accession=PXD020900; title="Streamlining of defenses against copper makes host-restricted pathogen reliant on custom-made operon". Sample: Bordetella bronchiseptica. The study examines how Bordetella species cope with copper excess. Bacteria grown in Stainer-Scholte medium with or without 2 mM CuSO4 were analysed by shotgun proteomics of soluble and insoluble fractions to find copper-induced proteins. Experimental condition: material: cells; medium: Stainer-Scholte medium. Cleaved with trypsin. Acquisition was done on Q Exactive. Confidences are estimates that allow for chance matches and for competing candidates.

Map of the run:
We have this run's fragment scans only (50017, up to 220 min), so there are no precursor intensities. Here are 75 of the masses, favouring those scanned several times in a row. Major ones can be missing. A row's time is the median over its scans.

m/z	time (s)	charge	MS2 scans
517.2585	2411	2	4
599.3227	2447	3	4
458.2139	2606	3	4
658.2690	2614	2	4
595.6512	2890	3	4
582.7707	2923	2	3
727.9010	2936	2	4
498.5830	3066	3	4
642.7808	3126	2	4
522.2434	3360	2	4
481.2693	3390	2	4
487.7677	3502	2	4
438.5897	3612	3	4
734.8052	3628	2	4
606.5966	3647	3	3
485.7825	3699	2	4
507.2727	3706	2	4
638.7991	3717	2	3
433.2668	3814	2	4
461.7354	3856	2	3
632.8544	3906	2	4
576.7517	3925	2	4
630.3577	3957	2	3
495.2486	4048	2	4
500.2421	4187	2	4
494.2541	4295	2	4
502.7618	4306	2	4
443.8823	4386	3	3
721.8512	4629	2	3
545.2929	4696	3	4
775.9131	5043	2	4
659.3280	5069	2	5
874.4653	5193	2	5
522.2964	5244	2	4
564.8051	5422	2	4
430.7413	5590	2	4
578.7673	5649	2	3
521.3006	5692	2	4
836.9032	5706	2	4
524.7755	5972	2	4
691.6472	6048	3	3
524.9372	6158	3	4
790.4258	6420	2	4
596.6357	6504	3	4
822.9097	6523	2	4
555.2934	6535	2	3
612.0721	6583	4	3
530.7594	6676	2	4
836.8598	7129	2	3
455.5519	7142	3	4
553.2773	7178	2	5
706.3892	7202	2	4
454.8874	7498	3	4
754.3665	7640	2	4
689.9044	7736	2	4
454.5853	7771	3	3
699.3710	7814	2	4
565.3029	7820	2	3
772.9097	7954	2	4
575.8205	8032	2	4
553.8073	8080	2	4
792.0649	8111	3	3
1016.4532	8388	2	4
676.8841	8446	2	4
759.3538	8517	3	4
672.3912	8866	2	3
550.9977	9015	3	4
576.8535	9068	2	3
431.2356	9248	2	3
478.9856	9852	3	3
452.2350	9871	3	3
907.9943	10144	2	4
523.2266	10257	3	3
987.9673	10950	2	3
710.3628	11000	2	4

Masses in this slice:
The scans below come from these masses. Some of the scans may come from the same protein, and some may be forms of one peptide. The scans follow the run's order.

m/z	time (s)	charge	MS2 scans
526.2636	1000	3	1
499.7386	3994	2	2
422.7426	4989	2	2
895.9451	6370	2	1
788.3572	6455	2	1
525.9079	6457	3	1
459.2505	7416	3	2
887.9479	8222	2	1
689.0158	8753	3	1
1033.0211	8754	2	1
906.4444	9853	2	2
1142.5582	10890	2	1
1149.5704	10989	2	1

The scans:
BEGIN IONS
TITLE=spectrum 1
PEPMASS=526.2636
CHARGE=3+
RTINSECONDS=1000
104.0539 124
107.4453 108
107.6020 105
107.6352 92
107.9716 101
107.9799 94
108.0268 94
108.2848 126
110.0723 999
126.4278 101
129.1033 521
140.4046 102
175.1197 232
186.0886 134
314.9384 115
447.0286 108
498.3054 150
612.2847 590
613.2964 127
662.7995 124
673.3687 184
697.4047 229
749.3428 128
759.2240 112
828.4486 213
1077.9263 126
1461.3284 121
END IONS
Fragment matches:
  175.1197 y1
  612.2847 y6
  749.3428 y7
  498.3054 b4
  697.4047 b6
  828.4486 b7
  104.0539 Imm-M
  110.0723 Imm-H
ID: VRIEAQMHGGGHER
Chance of being right: 90%
Protein: Cysteine desulfurase IscS (iscS, A0ABR4R9D3)

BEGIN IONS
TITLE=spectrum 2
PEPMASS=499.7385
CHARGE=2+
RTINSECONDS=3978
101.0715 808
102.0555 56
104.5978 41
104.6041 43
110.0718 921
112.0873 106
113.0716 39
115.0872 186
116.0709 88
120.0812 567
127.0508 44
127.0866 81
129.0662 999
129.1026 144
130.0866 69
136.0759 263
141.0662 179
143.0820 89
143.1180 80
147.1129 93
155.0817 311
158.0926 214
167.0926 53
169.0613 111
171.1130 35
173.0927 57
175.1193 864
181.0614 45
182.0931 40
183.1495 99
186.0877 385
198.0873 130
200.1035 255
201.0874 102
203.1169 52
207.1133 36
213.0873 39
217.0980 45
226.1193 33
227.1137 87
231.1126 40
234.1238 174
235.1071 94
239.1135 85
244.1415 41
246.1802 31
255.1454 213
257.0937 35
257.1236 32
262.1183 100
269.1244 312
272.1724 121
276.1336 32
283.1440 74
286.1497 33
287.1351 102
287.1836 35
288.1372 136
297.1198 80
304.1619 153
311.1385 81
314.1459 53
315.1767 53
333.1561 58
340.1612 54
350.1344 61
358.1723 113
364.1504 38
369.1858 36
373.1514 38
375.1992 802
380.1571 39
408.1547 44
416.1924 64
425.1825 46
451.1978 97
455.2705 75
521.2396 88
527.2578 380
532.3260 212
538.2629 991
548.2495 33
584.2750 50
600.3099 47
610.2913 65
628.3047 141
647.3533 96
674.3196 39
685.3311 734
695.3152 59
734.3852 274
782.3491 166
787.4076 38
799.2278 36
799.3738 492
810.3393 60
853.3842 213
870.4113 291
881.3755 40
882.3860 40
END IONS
Fragment matches:
  175.1193 y1
  304.1619 y2
  375.1992 y3
  538.2629 y4
  685.3311 y5
  799.3738 y6
  870.4113 y7
  129.0662 b2
  200.1035 b3
  314.1459 b4
  695.3152 b7
  158.0926 y1-NH3
  286.1497 y2-H2O
  287.1351 y2-NH3
  358.1723 y3-NH3
  521.2396 y4-NH3
  782.3491 y6-NH3
  853.3842 y7-NH3
  182.0931 b3-H2O
  297.1198 b4-NH3
  101.0715 a2
  115.0872 int. AA-CO
  143.0820 int. AA
  173.0927 int. AE-CO
  186.0877 int. AN
  201.0874 int. AE
  207.1133 int. YA-CO
  234.1238 int. NF-CO
  235.1071 int. YA
  257.1236 int. AAN
  262.1183 int. NF
  283.1440 int. FY-CO
  311.1385 int. FY
  333.1561 int. ANF
  364.1504 int. YAE
  425.1825 int. NFY
  102.0555 Imm-E
  112.0873 Imm-R-NH3
  120.0812 Imm-F
  136.0759 Imm-Y
ID: GAANFYAER
Chance of being right: 99%
Protein: Cysteine desulfurase IscS (iscS, A0ABR4R9D3)
Likely co-fragmented peptide: SRAPDTHSDFIPR, 3+, precursor 500.25. Ions: b2 244.1415, y2 272.1724, b3 315.1767, b5 527.2578, y4 532.3260, b6 628.3047, y5 647.3533, y6 734.3852

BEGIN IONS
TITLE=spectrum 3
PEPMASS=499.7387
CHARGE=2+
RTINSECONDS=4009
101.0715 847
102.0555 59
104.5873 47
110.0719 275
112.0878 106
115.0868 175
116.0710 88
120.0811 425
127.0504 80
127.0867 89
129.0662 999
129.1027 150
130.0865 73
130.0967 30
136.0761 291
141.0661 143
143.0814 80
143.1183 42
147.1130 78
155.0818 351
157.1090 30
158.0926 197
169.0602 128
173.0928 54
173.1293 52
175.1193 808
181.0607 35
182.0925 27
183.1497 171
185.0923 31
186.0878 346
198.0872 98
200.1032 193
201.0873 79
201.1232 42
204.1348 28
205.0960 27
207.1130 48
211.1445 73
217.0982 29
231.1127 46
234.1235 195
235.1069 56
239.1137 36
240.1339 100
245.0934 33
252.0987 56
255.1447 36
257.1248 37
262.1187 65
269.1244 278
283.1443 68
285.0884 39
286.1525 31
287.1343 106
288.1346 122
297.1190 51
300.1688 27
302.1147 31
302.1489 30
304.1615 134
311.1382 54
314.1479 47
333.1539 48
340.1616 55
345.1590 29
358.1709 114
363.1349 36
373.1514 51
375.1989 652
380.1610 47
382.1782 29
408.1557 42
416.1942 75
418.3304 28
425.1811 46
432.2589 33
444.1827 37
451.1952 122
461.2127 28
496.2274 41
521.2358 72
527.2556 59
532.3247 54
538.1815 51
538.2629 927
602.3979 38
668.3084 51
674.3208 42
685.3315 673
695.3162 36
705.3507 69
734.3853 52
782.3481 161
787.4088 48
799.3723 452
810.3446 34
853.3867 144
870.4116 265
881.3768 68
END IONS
The same precursor as scan 2. The peaks in common include scan 2's b7, y1, y2, y3, y4, y5, y6 and y7.
Fragment matches:
  175.1193 y1
  304.1615 y2
  375.1989 y3
  538.2629 y4
  685.3315 y5
  799.3723 y6
  870.4116 y7
  129.0662 b2
  200.1032 b3
  314.1479 b4
  461.2127 b5
  695.3162 b7
  157.1090 y1-H2O
  158.0926 y1-NH3
  286.1525 y2-H2O
  287.1343 y2-NH3
  358.1709 y3-NH3
  521.2358 y4-NH3
  668.3084 y5-NH3
  782.3481 y6-NH3
  853.3867 y7-NH3
  182.0925 b3-H2O
  297.1190 b4-NH3
  101.0715 a2
  115.0868 int. AA-CO
  143.0814 int. AA
  173.0928 int. AE-CO
  186.0878 int. AN
  201.0873 int. AE
  207.1130 int. YA-CO
  234.1235 int. NF-CO
  235.1069 int. YA
  257.1248 int. AAN
  262.1187 int. NF
  283.1443 int. FY-CO
  311.1382 int. FY
  333.1539 int. ANF
  382.1782 int. FYA
  425.1811 int. NFY
  102.0555 Imm-E
  112.0878 Imm-R-NH3
  120.0811 Imm-F
  136.0761 Imm-Y
ID: GAANFYAER
Chance of being right: 99%
Protein: Cysteine desulfurase IscS (iscS, A0ABR4R9D3)

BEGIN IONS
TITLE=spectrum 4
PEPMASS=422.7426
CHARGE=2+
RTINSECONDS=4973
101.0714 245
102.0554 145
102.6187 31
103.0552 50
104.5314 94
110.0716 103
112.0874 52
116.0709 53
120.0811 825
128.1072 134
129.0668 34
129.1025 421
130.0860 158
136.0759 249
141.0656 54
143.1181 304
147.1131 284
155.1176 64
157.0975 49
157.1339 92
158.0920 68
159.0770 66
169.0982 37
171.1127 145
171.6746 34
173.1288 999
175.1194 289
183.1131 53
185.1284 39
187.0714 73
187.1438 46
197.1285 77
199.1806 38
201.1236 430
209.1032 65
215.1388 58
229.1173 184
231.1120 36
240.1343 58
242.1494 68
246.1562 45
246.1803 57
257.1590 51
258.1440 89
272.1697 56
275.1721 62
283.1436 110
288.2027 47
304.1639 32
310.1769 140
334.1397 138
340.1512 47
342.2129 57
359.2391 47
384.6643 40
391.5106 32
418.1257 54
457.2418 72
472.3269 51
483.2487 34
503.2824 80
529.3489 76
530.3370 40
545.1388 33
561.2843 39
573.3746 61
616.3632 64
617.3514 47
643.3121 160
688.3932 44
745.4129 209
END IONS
Fragment matches:
  147.1131 y1
  275.1721 y2
  503.2824 y4
  616.3632 y5
  745.4129 y6
  229.1173 b2
  129.1025 y1-H2O
  130.0860 y1-NH3
  257.1590 y2-H2O
  258.1440 y2-NH3
  201.1236 a2
  101.0714 Imm-Q
  102.0554 Imm-E
ID: VEIDLQK
Chance of being right: 95%
Protein: Cysteine desulfurase IscS (iscS, A0ABR4R9D3)

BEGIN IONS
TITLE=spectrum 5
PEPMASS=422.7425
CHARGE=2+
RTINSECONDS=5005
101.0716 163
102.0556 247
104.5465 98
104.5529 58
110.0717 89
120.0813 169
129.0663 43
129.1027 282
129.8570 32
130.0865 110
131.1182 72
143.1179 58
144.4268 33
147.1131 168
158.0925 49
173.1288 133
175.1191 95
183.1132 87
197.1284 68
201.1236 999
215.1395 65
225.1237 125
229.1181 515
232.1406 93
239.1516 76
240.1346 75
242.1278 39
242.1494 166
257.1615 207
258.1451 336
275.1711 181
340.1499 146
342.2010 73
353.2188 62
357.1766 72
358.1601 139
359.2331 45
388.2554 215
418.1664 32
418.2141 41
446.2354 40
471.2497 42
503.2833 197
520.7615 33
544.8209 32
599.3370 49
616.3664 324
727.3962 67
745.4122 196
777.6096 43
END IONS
The same precursor as scan 4. Shared peaks include that scan's b2, y1, y2, y4, y5 and y6.
Fragment matches:
  147.1131 y1
  275.1711 y2
  388.2554 y3
  503.2833 y4
  616.3664 y5
  745.4122 y6
  229.1181 b2
  342.2010 b3
  129.1027 y1-H2O
  130.0865 y1-NH3
  257.1615 y2-H2O
  258.1451 y2-NH3
  599.3370 y5-NH3
  727.3962 y6-H2O
  201.1236 a2
  242.1494 int. LQ
  340.1499 int. EID-H2O
  357.1766 int. DLQ
  358.1601 int. EID
  101.0716 Imm-Q
  102.0556 Imm-E
ID: VEIDLQK
Chance of being right: 99%
Protein: Cysteine desulfurase IscS (iscS, A0ABR4R9D3)

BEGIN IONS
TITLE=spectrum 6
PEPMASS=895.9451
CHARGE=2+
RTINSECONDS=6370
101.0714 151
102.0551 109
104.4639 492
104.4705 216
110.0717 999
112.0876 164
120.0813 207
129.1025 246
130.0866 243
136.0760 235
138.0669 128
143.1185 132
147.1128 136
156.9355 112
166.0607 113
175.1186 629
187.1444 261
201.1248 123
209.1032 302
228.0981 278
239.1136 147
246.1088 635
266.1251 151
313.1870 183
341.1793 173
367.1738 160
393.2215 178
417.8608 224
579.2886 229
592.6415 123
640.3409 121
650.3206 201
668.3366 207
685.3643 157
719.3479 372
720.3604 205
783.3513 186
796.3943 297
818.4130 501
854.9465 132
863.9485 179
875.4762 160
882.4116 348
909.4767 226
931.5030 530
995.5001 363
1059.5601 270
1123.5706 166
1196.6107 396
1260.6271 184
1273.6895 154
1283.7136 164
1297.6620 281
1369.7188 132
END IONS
Fragment matches:
  175.1186 y1
  393.2215 y3
  579.2886 y5
  783.3513 y7
  882.4116 y8
  995.5001 y9
  1123.5706 y10
  1260.6271 y11
  246.1088 b3
  668.3366 b7
  796.3943 b8
  909.4767 b9
  719.3479 y7-CH4SO
  818.4130 y8-CH4SO
  931.5030 y9-CH4SO
  1059.5601 y10-CH4SO
  1196.6107 y11-CH4SO
  1297.6620 y12-CH4SO
  228.0981 b3-H2O
  341.1793 b4-H2O
  650.3206 b7-H2O
  640.3409 a7
  863.9485 precursor-CH4SO^2
  239.1136 int. TH
  266.1251 int. HQ
  367.1738 int. THQ
  101.0714 Imm-Q
  102.0551 Imm-E
  110.0717 Imm-H
  112.0876 Imm-R-NH3
  120.0813 Imm-F
ID: SGTLATHQIVGM(+15.99)GEAFR
Chance of being right: 99%
Protein: Cysteine desulfurase IscS (iscS, A0ABR4R9D3)

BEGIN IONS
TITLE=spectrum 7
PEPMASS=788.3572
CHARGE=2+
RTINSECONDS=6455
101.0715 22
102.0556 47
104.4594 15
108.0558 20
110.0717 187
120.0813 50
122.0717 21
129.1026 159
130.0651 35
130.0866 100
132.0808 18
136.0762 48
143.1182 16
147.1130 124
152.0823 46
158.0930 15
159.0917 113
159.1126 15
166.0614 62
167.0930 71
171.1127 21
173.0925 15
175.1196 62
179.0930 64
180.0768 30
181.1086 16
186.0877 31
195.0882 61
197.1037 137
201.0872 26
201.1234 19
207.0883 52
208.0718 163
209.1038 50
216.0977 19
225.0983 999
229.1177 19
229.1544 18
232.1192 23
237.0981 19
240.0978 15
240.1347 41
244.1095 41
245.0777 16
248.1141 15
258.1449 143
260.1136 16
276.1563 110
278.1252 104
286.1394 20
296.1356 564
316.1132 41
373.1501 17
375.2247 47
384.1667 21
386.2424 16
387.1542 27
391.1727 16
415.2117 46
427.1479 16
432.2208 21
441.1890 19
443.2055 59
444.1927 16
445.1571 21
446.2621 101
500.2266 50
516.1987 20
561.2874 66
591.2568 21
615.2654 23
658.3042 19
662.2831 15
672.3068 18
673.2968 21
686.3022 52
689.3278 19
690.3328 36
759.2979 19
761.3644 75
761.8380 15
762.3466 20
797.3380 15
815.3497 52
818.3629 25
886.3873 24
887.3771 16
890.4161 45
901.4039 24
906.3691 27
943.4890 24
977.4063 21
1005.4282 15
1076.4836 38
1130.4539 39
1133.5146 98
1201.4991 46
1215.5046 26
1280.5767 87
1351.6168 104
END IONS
Fragment matches:
  147.1130 y1
  276.1563 y2
  375.2247 y3
  446.2621 y4
  561.2874 y5
  690.3328 y6
  761.3644 y7
  890.4161 y8
  1076.4836 y9
  1133.5146 y10
  1280.5767 y11
  1351.6168 y12
  225.0983 b2
  296.1356 b3
  443.2055 b4
  500.2266 b5
  686.3022 b6
  815.3497 b7
  886.3873 b8
  1130.4539 b10
  1201.4991 b11
  129.1026 y1-H2O
  130.0866 y1-NH3
  258.1449 y2-H2O
  207.0883 b2-H2O
  278.1252 b3-H2O
  797.3380 b7-H2O
  197.1037 a2
  415.2117 a4
  173.0925 int. EA-CO
  181.1086 int. HA-CO
  201.0872 int. EA
  201.1234 int. VE-CO
  209.1038 int. HA
  229.1177 int. VE
  244.1095 int. GW
  245.0777 int. ED
  286.1394 int. DAV
  316.1132 int. AED
  373.1501 int. GWE
  387.1542 int. AEDA
  445.1571 int. EAED
  102.0556 Imm-E
  110.0717 Imm-H
  120.0813 Imm-F
  159.0917 Imm-W
ID: SHAFGWEAEDAVEK
Chance of being right: 99%
Protein: Cysteine desulfurase IscS (iscS, A0ABR4R9D3)
Likely co-fragmented peptide: LGETHDGSATMDWM(+15.99)EQEQER, 3+, precursor 789.33. Ions: b2 171.1127, y1 175.1196, y3 432.2208, y5 689.3278, y6 818.3629, b12 1215.5046

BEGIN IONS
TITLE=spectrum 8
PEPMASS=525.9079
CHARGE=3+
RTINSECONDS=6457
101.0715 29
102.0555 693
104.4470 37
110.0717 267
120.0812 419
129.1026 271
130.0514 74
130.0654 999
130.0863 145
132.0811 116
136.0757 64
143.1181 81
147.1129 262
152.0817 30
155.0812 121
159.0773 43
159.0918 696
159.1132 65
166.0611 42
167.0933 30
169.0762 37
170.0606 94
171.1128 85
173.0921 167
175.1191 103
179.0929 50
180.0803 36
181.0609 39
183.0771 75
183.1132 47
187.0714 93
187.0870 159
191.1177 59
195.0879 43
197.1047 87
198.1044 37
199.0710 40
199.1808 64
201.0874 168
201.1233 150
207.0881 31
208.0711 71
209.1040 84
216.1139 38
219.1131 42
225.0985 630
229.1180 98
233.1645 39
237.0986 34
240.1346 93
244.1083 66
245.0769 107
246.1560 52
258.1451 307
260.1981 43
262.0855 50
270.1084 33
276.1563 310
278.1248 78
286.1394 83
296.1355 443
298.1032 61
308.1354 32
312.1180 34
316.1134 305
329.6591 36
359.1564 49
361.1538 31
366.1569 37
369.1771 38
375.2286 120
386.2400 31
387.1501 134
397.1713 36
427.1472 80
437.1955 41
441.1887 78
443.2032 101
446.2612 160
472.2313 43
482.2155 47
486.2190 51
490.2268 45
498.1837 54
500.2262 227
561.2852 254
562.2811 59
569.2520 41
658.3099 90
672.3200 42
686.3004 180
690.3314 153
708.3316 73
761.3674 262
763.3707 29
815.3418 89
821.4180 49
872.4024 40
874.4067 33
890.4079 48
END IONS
Same neutral mass as scan 7, in a different charge state and at about the same time. The peaks in common include scan 7's y1, y2, y3, y4, y5, y6, y7 and y8.
Fragment matches:
  147.1129 y1
  276.1563 y2
  375.2286 y3
  446.2612 y4
  561.2852 y5
  690.3314 y6
  761.3674 y7
  890.4079 y8
  225.0985 b2
  296.1355 b3
  443.2032 b4
  500.2262 b5
  686.3004 b6
  815.3418 b7
  129.1026 y1-H2O
  130.0863 y1-NH3
  258.1451 y2-H2O
  672.3200 y6-H2O
  872.4024 y8-H2O
  437.1955 y8-NH3^2
  207.0881 b2-H2O
  278.1248 b3-H2O
  482.2155 b5-H2O
  197.1047 a2
  472.2313 a5
  658.3099 a6
  143.1181 int. AV-CO
  159.0773 int. DA-CO
  171.1128 int. AV
  173.0921 int. EA-CO
  183.0771 int. EA-H2O
  187.0714 int. DA
  191.1177 int. AF-CO
  201.0874 int. EA
  201.1233 int. VE-CO
  209.1040 int. HA
  216.1139 int. GW-CO
  219.1131 int. AF
  229.1180 int. VE
  244.1083 int. GW
  245.0769 int. ED
  286.1394 int. DAV
  298.1032 int. AED-H2O
  316.1134 int. AED
  387.1501 int. AEDA
  102.0555 Imm-E
  110.0717 Imm-H
  120.0812 Imm-F
  159.0918 Imm-W
ID: SHAFGWEAEDAVEK
Chance of being right: 99%
Protein: Cysteine desulfurase IscS (iscS, A0ABR4R9D3)

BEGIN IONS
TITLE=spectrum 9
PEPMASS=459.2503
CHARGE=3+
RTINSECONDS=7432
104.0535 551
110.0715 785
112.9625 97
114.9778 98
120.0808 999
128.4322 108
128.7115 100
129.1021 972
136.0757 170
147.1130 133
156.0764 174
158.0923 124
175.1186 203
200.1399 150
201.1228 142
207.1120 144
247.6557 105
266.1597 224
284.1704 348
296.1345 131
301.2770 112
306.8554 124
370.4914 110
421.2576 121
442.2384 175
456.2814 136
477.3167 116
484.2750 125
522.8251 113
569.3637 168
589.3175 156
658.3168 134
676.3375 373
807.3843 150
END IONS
Fragment matches:
  147.1130 y1
  284.1704 y2
  442.2384 y4
  589.3175 y5
  676.3375 y6
  807.3843 y7
  456.2814 b4
  569.3637 b5
  129.1021 y1-H2O
  266.1597 y2-H2O
  296.1345 int. SAH
  104.0535 Imm-M
  110.0715 Imm-H
  120.0808 Imm-F
ID: LKVDLMSFSAHK
Chance of being right: 99%
Protein: Cysteine desulfurase IscS (iscS, A0ABR4R9D3)

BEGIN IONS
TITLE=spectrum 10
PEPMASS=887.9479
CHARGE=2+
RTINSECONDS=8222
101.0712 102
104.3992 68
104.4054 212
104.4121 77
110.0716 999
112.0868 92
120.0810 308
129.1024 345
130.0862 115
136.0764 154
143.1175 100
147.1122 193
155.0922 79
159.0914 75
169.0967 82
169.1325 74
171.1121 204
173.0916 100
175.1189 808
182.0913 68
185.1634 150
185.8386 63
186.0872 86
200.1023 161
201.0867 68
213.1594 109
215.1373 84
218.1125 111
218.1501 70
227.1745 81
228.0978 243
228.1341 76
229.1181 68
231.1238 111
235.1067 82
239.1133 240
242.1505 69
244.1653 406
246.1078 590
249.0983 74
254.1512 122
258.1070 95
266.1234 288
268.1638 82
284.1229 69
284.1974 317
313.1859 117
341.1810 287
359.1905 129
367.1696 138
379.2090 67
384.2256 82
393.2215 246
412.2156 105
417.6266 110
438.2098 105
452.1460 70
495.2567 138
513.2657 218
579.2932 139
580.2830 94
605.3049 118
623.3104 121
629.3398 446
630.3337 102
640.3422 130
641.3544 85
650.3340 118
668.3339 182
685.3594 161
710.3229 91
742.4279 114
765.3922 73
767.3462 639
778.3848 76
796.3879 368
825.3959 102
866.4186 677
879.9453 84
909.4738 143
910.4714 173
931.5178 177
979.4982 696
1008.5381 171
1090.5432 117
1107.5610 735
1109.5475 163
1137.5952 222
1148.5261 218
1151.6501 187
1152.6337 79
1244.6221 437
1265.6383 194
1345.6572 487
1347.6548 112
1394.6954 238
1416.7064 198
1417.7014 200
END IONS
Compared with scan 6, this peptide measures about 15.99 Da lighter. The peaks in common include that scan's b3, b7, b8, b9, y1, y3 and y5. Moved by the same mass: scan 6's y7 to 767.3462, y8 to 866.4186, y9 to 979.4982, y10 to 1107.5610, y11 to 1244.6221.
Fragment matches:
  175.1189 y1
  393.2215 y3
  579.2932 y5
  710.3229 y6
  767.3462 y7
  866.4186 y8
  979.4982 y9
  1107.5610 y10
  1244.6221 y11
  1345.6572 y12
  1416.7064 y13
  765.3922 y14^2
  246.1078 b3
  359.1905 b4
  668.3339 b7
  796.3879 b8
  909.4738 b9
  1008.5381 b10
  1090.5432 y10-NH3
  228.0978 b3-H2O
  341.1810 b4-H2O
  412.2156 b5-H2O
  513.2657 b6-H2O
  650.3340 b7-H2O
  778.3848 b8-H2O
  218.1125 a3
  640.3422 a7
  173.0916 int. AT
  185.1634 int. IV-CO
  201.0867 int. EA
  213.1594 int. IV
  215.1373 int. TL
  239.1133 int. TH
  242.1505 int. QI
  258.1070 int. GEA
  266.1234 int. HQ
  367.1696 int. THQ
  379.2090 int. HQI
  438.2098 int. ATHQ
  101.0712 Imm-Q
  110.0716 Imm-H
  112.0868 Imm-R-NH3
  120.0810 Imm-F
  1417.7014 y13+i
ID: SGTLATHQIVGMGEAFR
Chance of being right: 99%
Protein: Cysteine desulfurase IscS (iscS, A0ABR4R9D3)

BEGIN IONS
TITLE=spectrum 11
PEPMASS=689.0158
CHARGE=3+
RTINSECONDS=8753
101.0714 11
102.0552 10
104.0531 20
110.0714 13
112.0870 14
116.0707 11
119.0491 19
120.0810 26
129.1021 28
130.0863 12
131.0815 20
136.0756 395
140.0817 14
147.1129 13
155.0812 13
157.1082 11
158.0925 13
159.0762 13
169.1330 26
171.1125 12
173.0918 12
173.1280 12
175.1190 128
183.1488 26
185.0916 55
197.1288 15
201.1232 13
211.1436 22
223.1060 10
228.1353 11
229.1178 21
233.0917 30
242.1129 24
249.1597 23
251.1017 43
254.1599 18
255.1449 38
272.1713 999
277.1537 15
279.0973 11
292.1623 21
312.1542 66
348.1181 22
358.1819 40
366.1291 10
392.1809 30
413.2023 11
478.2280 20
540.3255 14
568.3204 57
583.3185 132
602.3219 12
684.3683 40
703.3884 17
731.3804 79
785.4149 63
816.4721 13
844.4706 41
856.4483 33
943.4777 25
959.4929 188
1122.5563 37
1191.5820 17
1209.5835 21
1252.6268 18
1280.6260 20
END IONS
Fragment matches:
  175.1190 y1
  272.1713 y2
  583.3185 y5
  292.1623 y5^2
  684.3683 y6
  785.4149 y7
  856.4483 y8
  943.4777 y9
  358.1819 b3
  568.3204 b5
  731.3804 b6
  844.4706 b7
  959.4929 b8
  1122.5563 b9
  1209.5835 b10
  1280.6260 b11
  157.1082 y1-H2O
  158.0925 y1-NH3
  254.1599 y2-H2O
  255.1449 y2-NH3
  1191.5820 b10-H2O
  540.3255 a5
  703.3884 a6
  816.4721 a7
  1252.6268 a11
  131.0815 int. SA-CO
  155.0812 int. AT-H2O
  159.0762 int. SA
  169.1330 int. PV-CO
  173.0918 int. AT
  183.1488 int. PI-CO
  197.1288 int. PV
  201.1232 int. LD-CO
  211.1436 int. PI
  223.1060 int. YS-CO
  229.1178 int. LD
  233.0917 int. YS-H2O
  249.1597 int. IY-CO
  251.1017 int. YS
  277.1537 int. IY
  279.0973 int. DY
  312.1542 int. PVD
  348.1181 int. DYS-H2O
  366.1291 int. DYS
  392.1809 int. YLD
  413.2023 int. TPVD
  602.3219 int. PIYLD
  112.0870 Imm-R-NH3
  136.0756 Imm-Y
ID: SNRPIYLDYSATTPVDPR
Chance of being right: 99%
Protein: Cysteine desulfurase IscS (iscS, A0ABR4R9D3)

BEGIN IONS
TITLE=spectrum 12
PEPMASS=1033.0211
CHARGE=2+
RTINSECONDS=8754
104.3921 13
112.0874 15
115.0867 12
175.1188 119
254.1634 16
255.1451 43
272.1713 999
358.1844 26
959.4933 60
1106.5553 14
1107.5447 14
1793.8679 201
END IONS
Same neutral mass as scan 11, at another charge and at about the same time. Recurring here: that scan's b3, b8, y1 and y2.
Fragment matches:
  175.1188 y1
  272.1713 y2
  1106.5553 y10
  358.1844 b3
  959.4933 b8
  1793.8679 b16
  254.1634 y2-H2O
  255.1451 y2-NH3
  112.0874 Imm-R-NH3
ID: SNRPIYLDYSATTPVDPR
Chance of being right: 60%
Protein: Cysteine desulfurase IscS (iscS, A0ABR4R9D3), if the peptide is right

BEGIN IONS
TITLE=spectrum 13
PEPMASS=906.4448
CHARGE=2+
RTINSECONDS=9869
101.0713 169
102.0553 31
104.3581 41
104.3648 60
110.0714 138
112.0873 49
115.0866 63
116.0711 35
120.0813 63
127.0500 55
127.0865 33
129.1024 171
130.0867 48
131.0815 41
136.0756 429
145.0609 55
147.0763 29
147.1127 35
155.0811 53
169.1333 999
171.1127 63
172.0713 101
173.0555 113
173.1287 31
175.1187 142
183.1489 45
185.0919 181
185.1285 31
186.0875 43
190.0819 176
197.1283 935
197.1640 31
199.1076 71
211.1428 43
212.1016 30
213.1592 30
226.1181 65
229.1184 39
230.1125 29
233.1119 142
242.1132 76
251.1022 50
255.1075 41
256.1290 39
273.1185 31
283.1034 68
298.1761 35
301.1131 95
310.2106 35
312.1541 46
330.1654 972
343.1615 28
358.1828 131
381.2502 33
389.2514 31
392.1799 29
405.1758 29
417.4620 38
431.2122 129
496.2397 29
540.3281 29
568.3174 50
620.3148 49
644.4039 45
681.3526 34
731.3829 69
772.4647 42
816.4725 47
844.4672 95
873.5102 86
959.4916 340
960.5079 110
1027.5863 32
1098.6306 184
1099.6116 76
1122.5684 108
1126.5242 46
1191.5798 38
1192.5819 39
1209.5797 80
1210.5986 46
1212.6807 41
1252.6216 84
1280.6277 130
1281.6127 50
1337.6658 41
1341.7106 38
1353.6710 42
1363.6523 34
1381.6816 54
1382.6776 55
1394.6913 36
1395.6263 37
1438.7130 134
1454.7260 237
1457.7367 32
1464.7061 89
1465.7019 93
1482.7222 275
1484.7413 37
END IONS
Against scan 11, the neutral mass is about 253.15 Da lighter. The peaks in common include that scan's b3, b5, b6, b7, b8, b9, b10 and b11. Shifted by that mass: that scan's y5 to 330.1654 (y3 here), y6 to 431.2122 (y4 here).
Fragment matches:
  233.1119 y2
  330.1654 y3
  431.2122 y4
  358.1828 b3
  568.3174 b5
  731.3829 b6
  844.4672 b7
  959.4916 b8
  1122.5684 b9
  1209.5797 b10
  1280.6277 b11
  1381.6816 b12
  1482.7222 b13
  312.1541 y3-H2O
  1191.5798 b10-H2O
  1363.6523 b12-H2O
  1464.7061 b13-H2O
  1465.7019 b13-NH3
  540.3281 a5
  816.4725 a7
  1353.6710 a12
  1454.7260 a13
  298.1761 int. TPV
  392.1799 int. YLD
  112.0873 Imm-R-NH3
  136.0756 Imm-Y
  1192.5819 b10-H2O+i
  1382.6776 b12+i
ID: SNRPIYLDYSATTPVD
Chance of being right: 99%
Protein: Cysteine desulfurase IscS (iscS, A0ABR4R9D3)

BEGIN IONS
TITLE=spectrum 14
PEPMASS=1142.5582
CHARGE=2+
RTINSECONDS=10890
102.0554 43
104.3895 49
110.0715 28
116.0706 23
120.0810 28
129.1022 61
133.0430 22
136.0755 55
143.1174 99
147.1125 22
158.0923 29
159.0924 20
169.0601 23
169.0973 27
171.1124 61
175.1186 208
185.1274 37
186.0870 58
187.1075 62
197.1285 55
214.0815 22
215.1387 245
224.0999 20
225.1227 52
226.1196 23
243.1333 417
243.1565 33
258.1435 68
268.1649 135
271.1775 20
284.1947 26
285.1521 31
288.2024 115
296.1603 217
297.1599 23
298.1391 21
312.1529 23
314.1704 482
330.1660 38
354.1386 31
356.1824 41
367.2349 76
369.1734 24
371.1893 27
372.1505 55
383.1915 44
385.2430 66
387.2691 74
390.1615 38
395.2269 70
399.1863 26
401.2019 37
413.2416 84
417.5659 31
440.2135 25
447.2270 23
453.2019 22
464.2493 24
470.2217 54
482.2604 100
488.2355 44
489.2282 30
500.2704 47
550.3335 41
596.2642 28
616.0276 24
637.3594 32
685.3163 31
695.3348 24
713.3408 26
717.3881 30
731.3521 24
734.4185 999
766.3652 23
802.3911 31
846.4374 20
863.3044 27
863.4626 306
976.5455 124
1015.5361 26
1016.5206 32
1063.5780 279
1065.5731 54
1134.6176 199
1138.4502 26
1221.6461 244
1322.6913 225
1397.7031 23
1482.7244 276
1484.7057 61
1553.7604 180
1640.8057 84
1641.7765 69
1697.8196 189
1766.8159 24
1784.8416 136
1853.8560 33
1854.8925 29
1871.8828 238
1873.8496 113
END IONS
Fragment matches:
  175.1186 y1
  288.2024 y2
  387.2691 y3
  550.3335 y4
  637.3594 y5
  734.4185 y6
  863.4626 y7
  976.5455 y8
  1063.5780 y9
  1134.6176 y10
  1221.6461 y11
  1322.6913 y12
  1482.7244 y13
  1553.7604 y14
  1640.8057 y15
  1697.8196 y16
  1784.8416 y17
  1871.8828 y18
  243.1333 b2
  314.1704 b3
  413.2416 b4
  500.2704 b5
  731.3521 b8
  802.3911 b9
  158.0923 y1-NH3
  271.1775 y2-NH3
  717.3881 y6-NH3
  846.4374 y7-NH3
  1853.8560 y18-H2O
  225.1227 b2-H2O
  296.1603 b3-H2O
  395.2269 b4-H2O
  482.2604 b5-H2O
  713.3408 b8-H2O
  102.0554 a1
  215.1387 a2
  385.2430 a4
  143.1174 int. AV-CO
  169.0973 int. VS-H2O
  171.1124 int. AV
  185.1274 int. LA
  187.1075 int. VS
  258.1435 int. AVS
  284.1947 int. LAV
  312.1529 int. SLE-H2O
  330.1660 int. SLE
  401.2019 int. ASLE
  133.0430 Imm-C(cam)
  136.0755 Imm-Y
ID: ELAVSSGSAC(+57.02)TSASLEPSYVLR
Chance of being right: 99%
Protein: Cysteine desulfurase IscS (iscS, A0ABR4R9D3)

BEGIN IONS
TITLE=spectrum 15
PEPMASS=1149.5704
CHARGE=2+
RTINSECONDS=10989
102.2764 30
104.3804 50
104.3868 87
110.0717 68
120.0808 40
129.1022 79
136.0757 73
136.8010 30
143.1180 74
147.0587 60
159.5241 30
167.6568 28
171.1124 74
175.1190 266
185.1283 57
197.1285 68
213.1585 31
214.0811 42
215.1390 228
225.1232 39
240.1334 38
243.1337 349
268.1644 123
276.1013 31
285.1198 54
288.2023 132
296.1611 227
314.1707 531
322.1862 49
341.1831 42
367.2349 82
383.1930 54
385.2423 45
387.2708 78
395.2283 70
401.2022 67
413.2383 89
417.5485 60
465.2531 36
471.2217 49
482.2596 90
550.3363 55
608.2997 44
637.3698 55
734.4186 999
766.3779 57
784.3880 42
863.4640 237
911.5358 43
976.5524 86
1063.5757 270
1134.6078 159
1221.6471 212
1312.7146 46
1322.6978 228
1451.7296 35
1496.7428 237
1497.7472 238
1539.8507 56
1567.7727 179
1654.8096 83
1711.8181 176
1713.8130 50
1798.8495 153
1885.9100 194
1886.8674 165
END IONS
Relative to scan 14, the neutral mass is about 14.02 Da heavier. Recurring here: that scan's y5, y6, y7, y8, y9, y10, y11 and y12. Shifted by that mass: that scan's y13 to 1496.7428, y14 to 1567.7727, y15 to 1654.8096, y16 to 1711.8181, y17 to 1798.8495.
Fragment matches:
  175.1190 y1
  288.2023 y2
  387.2708 y3
  550.3363 y4
  637.3698 y5
  734.4186 y6
  863.4640 y7
  976.5524 y8
  1063.5757 y9
  1134.6078 y10
  1221.6471 y11
  1322.6978 y12
  1496.7428 y13
  1567.7727 y14
  784.3880 y14^2
  1654.8096 y15
  1711.8181 y16
  1798.8495 y17
  1885.9100 y18
  243.1337 b2
  314.1707 b3
  413.2383 b4
  225.1232 b2-H2O
  296.1611 b3-H2O
  395.2283 b4-H2O
  482.2596 b5-H2O
  215.1390 a2
  385.2423 a4
  143.1180 int. AV-CO
  171.1124 int. AV
  185.1283 int. LA
  213.1585 int. VL
  276.1013 int. C(+71.04)T
  401.2022 int. ASLE
  136.0757 Imm-Y
  1497.7472 y13+i
ID: ELAVSSGSAC(+71.04)TSASLEPSYVLR
Chance of being right: 90%
Protein: Cysteine desulfurase IscS (iscS, A0ABR4R9D3)

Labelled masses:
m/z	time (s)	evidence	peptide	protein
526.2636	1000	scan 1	VRIEAQMHGGGHER	iscS
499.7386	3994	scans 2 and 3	GAANFYAER	iscS
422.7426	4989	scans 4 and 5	VEIDLQK	iscS
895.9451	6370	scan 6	SGTLATHQIVGM(+15.99)GEAFR	iscS
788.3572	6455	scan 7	SHAFGWEAEDAVEK	iscS
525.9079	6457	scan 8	SHAFGWEAEDAVEK	iscS
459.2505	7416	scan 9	LKVDLMSFSAHK	iscS
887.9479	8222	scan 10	SGTLATHQIVGMGEAFR	iscS
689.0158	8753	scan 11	SNRPIYLDYSATTPVDPR	iscS
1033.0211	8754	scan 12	SNRPIYLDYSATTPVDPR (uncertain)	iscS, if the peptide is right
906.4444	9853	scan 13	SNRPIYLDYSATTPVD	iscS
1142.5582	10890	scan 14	ELAVSSGSAC(+57.02)TSASLEPSYVLR	iscS
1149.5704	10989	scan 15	ELAVSSGSAC(+71.04)TSASLEPSYVLR	iscS

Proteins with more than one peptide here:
- Scans 1, 2, 3, 4, 5, 6, 7, 8, 9, 10, 11, 13, 14 and 15: 9 peptides of Cysteine desulfurase IscS (iscS, A0ABR4R9D3). These scans cover residues 2-19, 39-52, 84-92, 187-205, 223-236, 240-256 and 318-339 of its 403 residues. Scan 12 may belong here too.